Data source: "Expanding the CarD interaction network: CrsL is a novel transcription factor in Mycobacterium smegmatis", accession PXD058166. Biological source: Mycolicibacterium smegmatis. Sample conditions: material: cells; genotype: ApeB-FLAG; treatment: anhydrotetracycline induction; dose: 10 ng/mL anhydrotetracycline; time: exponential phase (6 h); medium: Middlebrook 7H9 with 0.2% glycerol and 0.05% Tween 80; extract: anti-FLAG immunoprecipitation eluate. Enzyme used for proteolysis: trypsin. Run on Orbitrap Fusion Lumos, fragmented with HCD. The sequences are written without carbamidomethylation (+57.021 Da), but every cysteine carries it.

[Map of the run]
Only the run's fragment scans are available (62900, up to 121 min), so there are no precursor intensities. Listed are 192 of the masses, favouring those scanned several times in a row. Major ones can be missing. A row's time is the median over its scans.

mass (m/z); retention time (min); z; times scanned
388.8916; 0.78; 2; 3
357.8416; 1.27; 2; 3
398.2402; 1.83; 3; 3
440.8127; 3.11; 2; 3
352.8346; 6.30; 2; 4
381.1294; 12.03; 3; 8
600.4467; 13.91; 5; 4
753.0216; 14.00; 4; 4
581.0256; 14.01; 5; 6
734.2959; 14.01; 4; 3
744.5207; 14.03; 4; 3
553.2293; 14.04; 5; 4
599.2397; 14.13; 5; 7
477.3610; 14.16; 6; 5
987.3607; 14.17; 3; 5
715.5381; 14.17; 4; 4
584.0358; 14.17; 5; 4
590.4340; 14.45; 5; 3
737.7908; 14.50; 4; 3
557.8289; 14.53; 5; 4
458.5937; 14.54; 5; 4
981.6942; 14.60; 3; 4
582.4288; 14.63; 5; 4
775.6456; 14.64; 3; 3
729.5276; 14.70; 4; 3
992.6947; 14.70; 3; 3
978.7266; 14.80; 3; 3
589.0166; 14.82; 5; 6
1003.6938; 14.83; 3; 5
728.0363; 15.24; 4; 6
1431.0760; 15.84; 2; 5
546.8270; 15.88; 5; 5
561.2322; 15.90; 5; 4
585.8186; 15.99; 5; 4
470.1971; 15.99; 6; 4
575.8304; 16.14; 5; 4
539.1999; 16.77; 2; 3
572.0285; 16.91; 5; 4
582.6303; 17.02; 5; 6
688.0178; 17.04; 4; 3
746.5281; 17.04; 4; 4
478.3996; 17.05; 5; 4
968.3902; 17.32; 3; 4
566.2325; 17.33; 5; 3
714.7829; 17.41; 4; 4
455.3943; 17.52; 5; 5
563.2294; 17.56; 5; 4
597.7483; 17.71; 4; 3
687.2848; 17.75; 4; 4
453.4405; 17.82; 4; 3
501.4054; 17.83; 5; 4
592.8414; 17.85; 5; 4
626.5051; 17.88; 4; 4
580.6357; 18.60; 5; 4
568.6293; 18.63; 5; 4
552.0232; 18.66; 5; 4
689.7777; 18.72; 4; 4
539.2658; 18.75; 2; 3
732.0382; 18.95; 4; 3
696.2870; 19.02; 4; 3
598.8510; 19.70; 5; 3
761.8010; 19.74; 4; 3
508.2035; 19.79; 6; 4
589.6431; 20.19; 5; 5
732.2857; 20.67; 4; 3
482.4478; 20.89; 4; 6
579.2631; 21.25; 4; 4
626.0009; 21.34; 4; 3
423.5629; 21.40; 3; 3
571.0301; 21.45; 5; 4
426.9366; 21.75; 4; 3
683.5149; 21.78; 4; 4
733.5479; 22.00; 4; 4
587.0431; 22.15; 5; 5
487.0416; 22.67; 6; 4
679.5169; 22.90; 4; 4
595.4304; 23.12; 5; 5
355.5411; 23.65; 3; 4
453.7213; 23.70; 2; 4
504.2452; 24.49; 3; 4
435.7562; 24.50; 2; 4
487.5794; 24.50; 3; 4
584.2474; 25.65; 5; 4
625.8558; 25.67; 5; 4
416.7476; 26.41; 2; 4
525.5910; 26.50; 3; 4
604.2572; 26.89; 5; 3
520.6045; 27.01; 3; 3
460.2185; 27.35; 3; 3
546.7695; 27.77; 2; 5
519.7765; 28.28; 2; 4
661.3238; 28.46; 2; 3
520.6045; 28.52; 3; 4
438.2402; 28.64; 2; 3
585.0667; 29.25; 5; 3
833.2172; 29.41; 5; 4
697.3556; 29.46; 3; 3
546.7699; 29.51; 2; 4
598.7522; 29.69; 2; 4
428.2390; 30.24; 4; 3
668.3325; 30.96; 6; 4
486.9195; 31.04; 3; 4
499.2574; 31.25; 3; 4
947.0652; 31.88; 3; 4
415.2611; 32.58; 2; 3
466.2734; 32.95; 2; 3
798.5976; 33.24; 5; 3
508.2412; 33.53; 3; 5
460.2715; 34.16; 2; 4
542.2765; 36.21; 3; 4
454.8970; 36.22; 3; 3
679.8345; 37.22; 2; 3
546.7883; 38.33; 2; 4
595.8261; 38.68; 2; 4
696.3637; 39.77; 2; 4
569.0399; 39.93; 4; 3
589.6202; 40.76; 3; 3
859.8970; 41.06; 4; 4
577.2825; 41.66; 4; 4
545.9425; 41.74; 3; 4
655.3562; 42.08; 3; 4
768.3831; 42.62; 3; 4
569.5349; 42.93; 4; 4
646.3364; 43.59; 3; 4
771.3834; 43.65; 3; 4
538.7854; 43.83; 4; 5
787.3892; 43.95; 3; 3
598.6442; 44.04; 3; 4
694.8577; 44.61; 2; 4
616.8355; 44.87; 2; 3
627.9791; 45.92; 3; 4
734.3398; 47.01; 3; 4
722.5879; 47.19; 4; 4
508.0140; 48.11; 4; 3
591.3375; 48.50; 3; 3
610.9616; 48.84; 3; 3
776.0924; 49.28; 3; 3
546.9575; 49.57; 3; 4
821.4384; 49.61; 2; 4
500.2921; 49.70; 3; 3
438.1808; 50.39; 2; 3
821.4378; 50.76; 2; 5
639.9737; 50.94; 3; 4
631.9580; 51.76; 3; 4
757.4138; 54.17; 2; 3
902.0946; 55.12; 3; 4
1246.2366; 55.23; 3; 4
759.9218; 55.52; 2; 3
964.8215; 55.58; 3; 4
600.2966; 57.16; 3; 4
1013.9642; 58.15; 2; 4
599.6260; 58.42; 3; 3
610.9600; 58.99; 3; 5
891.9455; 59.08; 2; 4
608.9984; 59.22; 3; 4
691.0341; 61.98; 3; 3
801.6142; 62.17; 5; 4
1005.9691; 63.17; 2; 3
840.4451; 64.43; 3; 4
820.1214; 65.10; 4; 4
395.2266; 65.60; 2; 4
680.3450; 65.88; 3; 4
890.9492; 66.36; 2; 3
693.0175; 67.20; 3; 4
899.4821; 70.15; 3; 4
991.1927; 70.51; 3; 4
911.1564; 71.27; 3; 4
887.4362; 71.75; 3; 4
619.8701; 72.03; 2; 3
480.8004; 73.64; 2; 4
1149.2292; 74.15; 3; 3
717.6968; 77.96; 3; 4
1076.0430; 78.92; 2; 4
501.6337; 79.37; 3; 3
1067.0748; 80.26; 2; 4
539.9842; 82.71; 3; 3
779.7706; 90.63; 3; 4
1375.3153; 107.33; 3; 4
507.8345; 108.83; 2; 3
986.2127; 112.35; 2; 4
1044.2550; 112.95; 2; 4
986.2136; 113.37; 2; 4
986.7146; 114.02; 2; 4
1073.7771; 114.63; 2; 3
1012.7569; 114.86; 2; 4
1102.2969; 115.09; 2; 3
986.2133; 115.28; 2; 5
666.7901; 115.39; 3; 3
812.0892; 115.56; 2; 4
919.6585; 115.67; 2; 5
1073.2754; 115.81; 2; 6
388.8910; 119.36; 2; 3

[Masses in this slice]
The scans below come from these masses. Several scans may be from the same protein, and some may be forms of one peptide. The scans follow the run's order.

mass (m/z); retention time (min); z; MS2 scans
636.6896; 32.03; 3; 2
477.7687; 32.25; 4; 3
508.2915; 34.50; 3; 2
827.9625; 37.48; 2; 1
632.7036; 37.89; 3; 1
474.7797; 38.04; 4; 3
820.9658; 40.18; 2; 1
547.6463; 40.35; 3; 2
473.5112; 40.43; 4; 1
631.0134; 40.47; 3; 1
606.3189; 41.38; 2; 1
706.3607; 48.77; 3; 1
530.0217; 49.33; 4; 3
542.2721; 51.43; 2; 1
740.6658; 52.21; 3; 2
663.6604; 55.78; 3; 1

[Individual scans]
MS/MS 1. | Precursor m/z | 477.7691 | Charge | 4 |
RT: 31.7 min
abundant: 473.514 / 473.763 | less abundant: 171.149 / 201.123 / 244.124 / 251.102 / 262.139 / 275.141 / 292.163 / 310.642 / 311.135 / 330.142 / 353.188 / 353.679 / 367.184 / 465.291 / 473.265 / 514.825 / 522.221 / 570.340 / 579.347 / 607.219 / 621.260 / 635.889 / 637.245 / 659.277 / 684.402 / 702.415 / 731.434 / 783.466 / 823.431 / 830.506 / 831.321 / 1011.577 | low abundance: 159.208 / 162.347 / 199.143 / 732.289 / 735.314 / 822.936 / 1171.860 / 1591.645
Ions assigned: 731.43 is y6, 830.51 is y7, 465.29 is y8²⁺, 514.83 is y9²⁺, 579.35 is y10²⁺, 635.89 is y11²⁺, 570.34 is y10-H2O²⁺, 684.40 is y12-H2O²⁺, 621.26 is b5-NH3, 310.64 is b5-H2O²⁺, 311.14 is b5-NH3²⁺, 367.18 is b6-H2O²⁺, 822.94 is b14-H2O²⁺, 823.43 is b14-NH3²⁺, 473.27 is precursor-H2O⁴⁺, 473.51 is precursor-NH3⁴⁺, 171.15 is internal VV-CO, 199.14 is internal VV, 201.12 is internal TV, 473.76 is precursor-NH3⁴⁺ isotope
Call: QEKHDIEVVVDRLTVK
Match probability: 0.90
Also possible: none close

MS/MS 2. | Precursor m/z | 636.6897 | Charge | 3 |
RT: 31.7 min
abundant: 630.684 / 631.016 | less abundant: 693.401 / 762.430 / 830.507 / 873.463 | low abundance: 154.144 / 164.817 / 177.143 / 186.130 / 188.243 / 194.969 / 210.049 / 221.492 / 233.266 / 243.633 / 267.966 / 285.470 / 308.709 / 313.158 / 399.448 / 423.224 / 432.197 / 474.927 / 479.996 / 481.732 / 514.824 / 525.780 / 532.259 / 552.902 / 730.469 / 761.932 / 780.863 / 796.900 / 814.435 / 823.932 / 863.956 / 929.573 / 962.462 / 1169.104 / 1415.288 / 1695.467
Ions assigned: 308.71 is y5²⁺, 830.51 is y7, 929.57 is y8, 514.82 is y9²⁺, 693.40 is y12²⁺, 761.93 is y13²⁺, 432.20 is b7-NH3²⁺, 962.46 is b8-NH3, 481.73 is b8-NH3²⁺, 630.68 is precursor-H2O³⁺, 631.02 is precursor-NH3³⁺, 762.43 is y13²⁺ isotope
Call: QEKHDIEVVVDRLTVK
Match probability: 0.90
Also possible: none close

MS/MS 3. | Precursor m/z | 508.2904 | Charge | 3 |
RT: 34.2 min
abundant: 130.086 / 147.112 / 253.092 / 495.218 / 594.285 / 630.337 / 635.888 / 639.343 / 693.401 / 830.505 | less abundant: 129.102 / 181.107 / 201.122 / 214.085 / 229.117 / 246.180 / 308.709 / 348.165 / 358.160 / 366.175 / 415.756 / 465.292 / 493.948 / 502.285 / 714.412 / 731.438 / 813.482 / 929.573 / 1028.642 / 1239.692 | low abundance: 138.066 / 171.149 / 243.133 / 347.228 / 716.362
Relative to scan 2, the neutral mass is about 385.20 Da lighter. The peaks in common include scan 2's y5²⁺, y7, y8 and y12²⁺.
Ions assigned: 147.11 is y1, 246.18 is y2, 347.23 is y3, 308.71 is y5²⁺, 731.44 is y6, 830.51 is y7, 415.76 is y7²⁺, 929.57 is y8, 465.29 is y8²⁺, 1028.64 is y9, 635.89 is y11²⁺, 693.40 is y12²⁺, 253.09 is b2, 366.18 is b3, 495.22 is b4, 594.29 is b5, 639.34 is b11²⁺, 129.10 is y1-H2O, 130.09 is y1-NH3, 714.41 is y6-NH3, 813.48 is y7-NH3, 348.17 is b3-H2O, 630.34 is b11-H2O²⁺, 502.29 is precursor-H2O³⁺, 201.12 is internal TV, 229.12 is internal DI, 243.13 is internal IE, 358.16 is internal DIE
Call: HDIEVVVDRLTVK
Match probability: 0.99
Also possible: none close

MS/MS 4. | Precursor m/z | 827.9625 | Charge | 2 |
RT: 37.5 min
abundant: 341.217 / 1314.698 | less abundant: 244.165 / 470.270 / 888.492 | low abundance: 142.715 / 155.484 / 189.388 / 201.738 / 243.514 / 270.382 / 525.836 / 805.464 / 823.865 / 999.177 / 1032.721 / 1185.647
Ions assigned: 244.17 is y2, 341.22 is y3, 1185.65 is y11, 470.27 is b4, 888.49 is b8, 1314.70 is b12
Call: VRVDGVVYPLTDPPK
Match probability: 0.90
Also possible: none close

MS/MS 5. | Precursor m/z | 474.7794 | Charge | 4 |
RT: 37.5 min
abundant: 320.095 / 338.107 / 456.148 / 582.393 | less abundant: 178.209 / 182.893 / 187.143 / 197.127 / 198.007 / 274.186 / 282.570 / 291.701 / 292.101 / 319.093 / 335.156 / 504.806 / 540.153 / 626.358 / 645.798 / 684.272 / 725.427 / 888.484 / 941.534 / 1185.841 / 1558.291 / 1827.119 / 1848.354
Ions assigned: 582.39 is y5, 291.70 is y5²⁺, 504.81 is y9²⁺, 626.36 is b6, 725.43 is b7, 888.48 is b8
Call: VRVDGVVYPLTDPPKLK
Match probability: 0.90
Also possible: none close

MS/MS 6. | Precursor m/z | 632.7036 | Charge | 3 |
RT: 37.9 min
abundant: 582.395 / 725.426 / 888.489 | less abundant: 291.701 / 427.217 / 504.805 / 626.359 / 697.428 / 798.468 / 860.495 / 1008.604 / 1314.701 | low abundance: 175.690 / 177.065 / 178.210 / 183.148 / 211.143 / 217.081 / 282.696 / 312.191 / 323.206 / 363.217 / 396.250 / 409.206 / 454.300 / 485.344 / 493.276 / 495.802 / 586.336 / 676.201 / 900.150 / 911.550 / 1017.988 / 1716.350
The same neutral mass as scan 5, at another charge and at about the same time. Recurring here: that scan's b6, b7, b8, y5, y5²⁺ and y9²⁺.
Ions assigned: 485.34 is y4, 582.40 is y5, 291.70 is y5²⁺, 798.47 is y7, 911.55 is y8, 1008.60 is y9, 504.81 is y9²⁺, 586.34 is y10²⁺, 626.36 is b6, 725.43 is b7, 363.22 is b7²⁺, 888.49 is b8, 493.28 is b9²⁺, 1314.70 is b12, 495.80 is y9-H2O²⁺, 697.43 is a7, 860.50 is a8, 183.15 is internal PL-CO, 211.14 is internal PL, 217.08 is internal TD, 312.19 is internal PLT, 323.21 is internal PPK, 427.22 is internal PLTD
Call: VRVDGVVYPLTDPPKLK
Match probability: 0.99
Also possible: none close

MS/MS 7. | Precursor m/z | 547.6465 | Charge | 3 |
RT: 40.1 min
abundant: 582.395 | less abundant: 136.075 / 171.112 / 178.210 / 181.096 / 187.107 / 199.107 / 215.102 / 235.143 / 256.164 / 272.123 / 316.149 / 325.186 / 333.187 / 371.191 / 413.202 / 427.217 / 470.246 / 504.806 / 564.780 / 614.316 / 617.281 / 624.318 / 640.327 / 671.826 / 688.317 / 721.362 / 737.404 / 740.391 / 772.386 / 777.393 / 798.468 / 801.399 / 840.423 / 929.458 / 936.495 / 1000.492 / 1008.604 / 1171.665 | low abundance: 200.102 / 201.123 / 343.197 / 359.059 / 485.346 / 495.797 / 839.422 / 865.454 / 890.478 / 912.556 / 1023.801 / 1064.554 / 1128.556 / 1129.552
Compared with scan 5, the neutral mass is about 255.17 Da lighter. Recurring here: that scan's y5 and y9²⁺. Shifted by that mass: scan 5's b6 to 371.19 (b4 here).
Ions assigned: 485.35 is y4, 582.40 is y5, 798.47 is y7, 1008.60 is y9, 504.81 is y9²⁺, 1171.67 is y10, 215.10 is b2, 272.12 is b3, 371.19 is b4, 495.80 is y9-H2O²⁺, 187.11 is a2, 343.20 is a4, 256.16 is internal GVV, 427.22 is internal PLTD, 136.08 is Y immonium
Call: VDGVVYPLTDPPKLK
Match probability: 0.99
Also possible: none close

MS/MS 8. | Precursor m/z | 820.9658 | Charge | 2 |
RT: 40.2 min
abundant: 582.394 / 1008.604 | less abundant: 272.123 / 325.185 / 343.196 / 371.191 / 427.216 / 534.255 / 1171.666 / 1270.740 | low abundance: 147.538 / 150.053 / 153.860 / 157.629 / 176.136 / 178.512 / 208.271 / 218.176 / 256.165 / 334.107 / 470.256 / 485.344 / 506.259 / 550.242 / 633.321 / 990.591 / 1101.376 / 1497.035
Same neutral mass as scan 7, at another charge and at about the same time. Recurring here: that scan's b3, b4, y4, y5, y9 and y10.
Ions assigned: 485.34 is y4, 582.39 is y5, 1008.60 is y9, 1171.67 is y10, 1270.74 is y11, 272.12 is b3, 371.19 is b4, 470.26 is b5, 633.32 is b6, 990.59 is y9-H2O, 343.20 is a4, 256.17 is internal GVV, 427.22 is internal PLTD
Call: VDGVVYPLTDPPKLK
Match probability: 0.90
Also possible: none close

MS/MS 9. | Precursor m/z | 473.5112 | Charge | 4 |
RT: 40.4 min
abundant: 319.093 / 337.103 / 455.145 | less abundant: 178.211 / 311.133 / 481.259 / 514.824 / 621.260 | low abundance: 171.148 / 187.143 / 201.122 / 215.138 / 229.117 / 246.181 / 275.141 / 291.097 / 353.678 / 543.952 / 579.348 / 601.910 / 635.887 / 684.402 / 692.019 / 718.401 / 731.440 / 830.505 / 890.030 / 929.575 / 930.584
Relative to scan 2, this peptide measures about 17.03 Da lighter. Recurring here: that scan's y7, y8 and y9²⁺.
Ions assigned: 246.18 is y2, 731.44 is y6, 830.51 is y7, 929.58 is y8, 514.82 is y9²⁺, 579.35 is y10²⁺, 635.89 is y11²⁺, 621.26 is b5, 311.13 is b5²⁺, 684.40 is y12-H2O²⁺
Call: (pyro)-QEKHDIEVVVDRLTVK
Match probability: 0.90
Also possible: none close

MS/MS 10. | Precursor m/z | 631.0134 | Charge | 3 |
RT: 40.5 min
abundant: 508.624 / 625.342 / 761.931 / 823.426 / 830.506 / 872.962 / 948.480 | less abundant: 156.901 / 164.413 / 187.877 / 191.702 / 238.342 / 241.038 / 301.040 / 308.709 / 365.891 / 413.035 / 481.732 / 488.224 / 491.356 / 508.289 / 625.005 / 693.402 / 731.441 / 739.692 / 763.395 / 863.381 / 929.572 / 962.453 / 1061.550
The same neutral mass as scan 9, at another charge and at about the same time. The peaks in common include scan 9's y6, y7 and y8.
Ions assigned: 308.71 is y5²⁺, 731.44 is y6, 830.51 is y7, 929.57 is y8, 693.40 is y12²⁺, 761.93 is y13²⁺, 508.29 is y13³⁺, 863.38 is b7, 962.45 is b8, 481.73 is b8²⁺, 823.43 is b14²⁺, 872.96 is b15²⁺, 488.22 is b4-H2O, 625.01 is precursor-H2O³⁺, 625.34 is precursor-NH3³⁺, 508.62 is y13³⁺ isotope
Call: (pyro)-QEKHDIEVVVDRLTVK
Match probability: 0.99
Also possible: none close

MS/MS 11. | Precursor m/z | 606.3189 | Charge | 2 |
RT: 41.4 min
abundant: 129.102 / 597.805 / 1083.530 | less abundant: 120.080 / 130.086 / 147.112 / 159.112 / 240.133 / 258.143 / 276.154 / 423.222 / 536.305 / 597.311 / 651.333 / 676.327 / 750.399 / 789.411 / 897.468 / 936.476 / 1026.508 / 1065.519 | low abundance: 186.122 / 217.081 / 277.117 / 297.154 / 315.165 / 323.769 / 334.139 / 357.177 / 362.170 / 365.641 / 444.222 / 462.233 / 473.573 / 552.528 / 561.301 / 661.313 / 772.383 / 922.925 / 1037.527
Ions assigned: 147.11 is y1, 276.15 is y2, 423.22 is y3, 536.31 is y4, 651.33 is y5, 750.40 is y6, 897.47 is y7, 1026.51 is y8, 1083.53 is y9, 186.12 is b2, 315.17 is b3, 462.23 is b4, 561.30 is b5, 676.33 is b6, 789.41 is b7, 936.48 is b8, 1065.52 is b9, 129.10 is y1-H2O, 130.09 is y1-NH3, 258.14 is y2-H2O, 297.15 is b3-H2O, 444.22 is b4-H2O, 772.38 is b7-NH3, 1037.53 is a9, 597.31 is precursor-H2O²⁺, 597.81 is precursor-NH3²⁺, 277.12 is internal EF, 334.14 is internal GEF, 362.17 is internal FVD, 120.08 is F immonium
Call: KGEFVDLFEK
Match probability: 0.99
Also possible: none close

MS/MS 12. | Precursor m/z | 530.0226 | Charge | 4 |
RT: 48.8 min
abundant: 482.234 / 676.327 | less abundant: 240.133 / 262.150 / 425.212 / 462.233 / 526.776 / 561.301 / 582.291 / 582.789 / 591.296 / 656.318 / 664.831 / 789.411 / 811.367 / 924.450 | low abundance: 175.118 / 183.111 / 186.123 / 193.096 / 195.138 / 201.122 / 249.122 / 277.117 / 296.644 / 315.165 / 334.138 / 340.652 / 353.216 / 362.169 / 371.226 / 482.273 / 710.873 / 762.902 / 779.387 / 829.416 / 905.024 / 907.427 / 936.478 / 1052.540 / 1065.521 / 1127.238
Compared with scan 11, the neutral mass is about 905.44 Da heavier. Shared peaks include scan 11's b2, b3, b4, b5, b6, b7, b8 and b9. Shifted by that mass: scan 11's y1 to 1052.54 (y9 here).
Ions assigned: 175.12 is y1, 262.15 is y2, 425.21 is y3, 482.23 is y4, 811.37 is y7, 924.45 is y8, 1052.54 is y9, 526.78 is y9²⁺, 591.30 is y10²⁺, 664.83 is y11²⁺, 186.12 is b2, 315.17 is b3, 462.23 is b4, 561.30 is b5, 676.33 is b6, 789.41 is b7, 936.48 is b8, 1065.52 is b9, 710.87 is b12²⁺, 296.64 is y5-H2O²⁺, 340.65 is y6-NH3²⁺, 907.43 is y8-NH3, 582.29 is y10-H2O²⁺, 582.79 is y10-NH3²⁺, 656.32 is y11-NH3²⁺, 249.12 is internal EF-CO, 277.12 is internal EF, 334.14 is internal GEF, 353.22 is internal EKL-H2O, 362.17 is internal FVD, 371.23 is internal EKL
Call: KGEFVDLFEKLNSQGYSR
Match probability: 0.99
Also possible: none close

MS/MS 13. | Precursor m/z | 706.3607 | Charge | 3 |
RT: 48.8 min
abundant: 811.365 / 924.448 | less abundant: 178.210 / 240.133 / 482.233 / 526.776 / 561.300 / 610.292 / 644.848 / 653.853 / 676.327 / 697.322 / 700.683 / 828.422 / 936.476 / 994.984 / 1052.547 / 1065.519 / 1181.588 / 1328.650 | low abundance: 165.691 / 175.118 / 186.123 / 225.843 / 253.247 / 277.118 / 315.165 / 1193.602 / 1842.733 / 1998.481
The same neutral mass as scan 12, at another charge and at about the same time. The peaks in common include that scan's b8, b9, y1, y4, y7, y8, y9 and y9²⁺.
Ions assigned: 175.12 is y1, 482.23 is y4, 610.29 is y5, 697.32 is y6, 811.37 is y7, 924.45 is y8, 1052.55 is y9, 526.78 is y9²⁺, 1181.59 is y10, 1328.65 is y11, 828.42 is y14²⁺, 994.98 is y17²⁺, 186.12 is b2, 315.17 is b3, 561.30 is b5, 676.33 is b6, 936.48 is b8, 1065.52 is b9, 653.85 is b11²⁺, 644.85 is b11-H2O²⁺, 700.68 is precursor-NH3³⁺, 277.12 is internal EF
Call: KGEFVDLFEKLNSQGYSR
Match probability: 0.99
Also possible: none close

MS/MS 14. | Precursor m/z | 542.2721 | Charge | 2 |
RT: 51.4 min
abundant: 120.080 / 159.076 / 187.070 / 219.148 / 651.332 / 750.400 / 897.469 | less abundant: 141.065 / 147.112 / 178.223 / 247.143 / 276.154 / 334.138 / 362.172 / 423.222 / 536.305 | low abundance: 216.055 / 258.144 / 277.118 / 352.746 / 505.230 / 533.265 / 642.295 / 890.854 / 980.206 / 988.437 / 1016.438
Against scan 11, this peptide measures about 128.09 Da lighter. Recurring here: that scan's y1, y2, y3, y4, y5, y6 and y7. Shifted by that mass: scan 11's b3 to 187.07 (b2 here), b4 to 334.14 (b3 here).
Ions assigned: 147.11 is y1, 276.15 is y2, 423.22 is y3, 536.31 is y4, 651.33 is y5, 750.40 is y6, 897.47 is y7, 187.07 is b2, 334.14 is b3, 258.14 is y2-H2O, 159.08 is a2, 533.27 is precursor-H2O²⁺, 219.15 is internal FV-CO, 247.14 is internal FV, 277.12 is internal EF, 362.17 is internal FVD, 505.23 is internal DLFE, 120.08 is F immonium
Call: GEFVDLFEK
Match probability: 0.99
Also possible: none close

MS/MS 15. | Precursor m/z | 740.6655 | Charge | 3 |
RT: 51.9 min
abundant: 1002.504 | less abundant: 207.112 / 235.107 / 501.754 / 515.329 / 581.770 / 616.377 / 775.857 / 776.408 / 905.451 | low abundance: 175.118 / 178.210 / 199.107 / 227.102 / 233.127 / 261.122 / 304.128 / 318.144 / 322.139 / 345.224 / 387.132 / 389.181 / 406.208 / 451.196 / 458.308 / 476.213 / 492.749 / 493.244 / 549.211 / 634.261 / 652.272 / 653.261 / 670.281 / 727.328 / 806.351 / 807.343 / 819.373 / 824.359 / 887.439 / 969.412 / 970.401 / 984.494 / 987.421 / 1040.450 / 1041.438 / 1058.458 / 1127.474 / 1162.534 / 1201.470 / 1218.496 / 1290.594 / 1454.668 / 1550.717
Ions assigned: 175.12 is y1, 345.22 is y3, 458.31 is y4, 515.33 is y5, 616.38 is y6, 776.41 is y7, 905.45 is y8, 1002.50 is y9, 501.75 is y9²⁺, 1162.53 is y10, 581.77 is y10²⁺, 1290.59 is y12, 727.33 is y13²⁺, 1550.72 is y14, 775.86 is y14²⁺, 819.37 is y15²⁺, 235.11 is b2, 322.14 is b3, 670.28 is b6, 987.42 is b9, 1058.46 is b10, 1218.50 is b11, 887.44 is y8-H2O, 984.49 is y9-H2O, 492.75 is y9-H2O²⁺, 493.24 is y9-NH3²⁺, 304.13 is b3-H2O, 451.20 is b4-H2O, 652.27 is b6-H2O, 653.26 is b6-NH3, 969.41 is b9-H2O, 970.40 is b9-NH3, 1040.45 is b10-H2O, 1041.44 is b10-NH3, 1201.47 is b11-NH3, 207.11 is a2, 199.11 is internal PE-CO, 227.10 is internal PE, 233.13 is internal PY-CO, 261.12 is internal PY, 318.14 is internal PYG, 387.13 is internal CPE, 389.18 is internal PYGA, 549.21 is internal PYGAC
Call: SFSFNSPYGACPECTGLGIR
Match probability: 0.99
Also possible: none close

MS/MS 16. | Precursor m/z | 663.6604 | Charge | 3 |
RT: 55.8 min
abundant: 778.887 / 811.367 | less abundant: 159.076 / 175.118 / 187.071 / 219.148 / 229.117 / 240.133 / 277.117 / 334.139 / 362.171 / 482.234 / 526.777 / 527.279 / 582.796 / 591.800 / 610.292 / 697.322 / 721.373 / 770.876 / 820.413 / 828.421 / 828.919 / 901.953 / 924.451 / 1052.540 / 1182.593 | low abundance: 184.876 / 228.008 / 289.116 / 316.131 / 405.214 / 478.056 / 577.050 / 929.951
Against scan 13, this peptide measures about 128.10 Da lighter. Shared peaks include scan 13's y4, y5, y6, y7, y8, y9, y9²⁺ and y14²⁺.
Ions assigned: 175.12 is y1, 482.23 is y4, 610.29 is y5, 697.32 is y6, 811.37 is y7, 924.45 is y8, 1052.54 is y9, 526.78 is y9²⁺, 721.37 is y12²⁺, 778.89 is y13²⁺, 828.42 is y14²⁺, 901.95 is y15²⁺, 187.07 is b2, 334.14 is b3, 316.13 is b3-H2O, 159.08 is a2, 229.12 is internal DL, 277.12 is internal EF, 362.17 is internal FVD, 405.21 is internal FEK, 527.28 is y9²⁺ isotope, 828.92 is y14²⁺ isotope
Call: GEFVDLFEKLNSQGYSR
Match probability: 0.99
Also possible: none close

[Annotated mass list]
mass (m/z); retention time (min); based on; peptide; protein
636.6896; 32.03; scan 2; QEKHDIEVVVDRLTVK; uvrA
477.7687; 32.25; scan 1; QEKHDIEVVVDRLTVK; uvrA
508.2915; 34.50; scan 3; HDIEVVVDRLTVK; uvrA
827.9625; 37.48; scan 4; VRVDGVVYPLTDPPK; uvrA
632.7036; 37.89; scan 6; VRVDGVVYPLTDPPKLK; uvrA
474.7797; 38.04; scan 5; VRVDGVVYPLTDPPKLK; uvrA
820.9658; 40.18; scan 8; VDGVVYPLTDPPKLK; uvrA
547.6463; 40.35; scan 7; VDGVVYPLTDPPKLK; uvrA
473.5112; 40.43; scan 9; (pyro)-QEKHDIEVVVDRLTVK; uvrA
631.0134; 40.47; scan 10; (pyro)-QEKHDIEVVVDRLTVK; uvrA
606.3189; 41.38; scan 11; KGEFVDLFEK; uvrA
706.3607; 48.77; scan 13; KGEFVDLFEKLNSQGYSR; uvrA
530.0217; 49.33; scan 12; KGEFVDLFEKLNSQGYSR; uvrA
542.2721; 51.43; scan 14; GEFVDLFEK; uvrA
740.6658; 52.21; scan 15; SFSFNSPYGACPECTGLGIR; uvrA
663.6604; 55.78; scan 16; GEFVDLFEKLNSQGYSR; uvrA

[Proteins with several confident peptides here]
- Scans 1, 2, 3, 4, 5, 6, 7, 8, 9, 10, 11, 12, 13, 14, 15 and 16: 10 peptides of UvrABC system protein A (uvrA, A0QYW4). These scans cover residues 160-194, 196-211 and 272-291 of its 964 residues.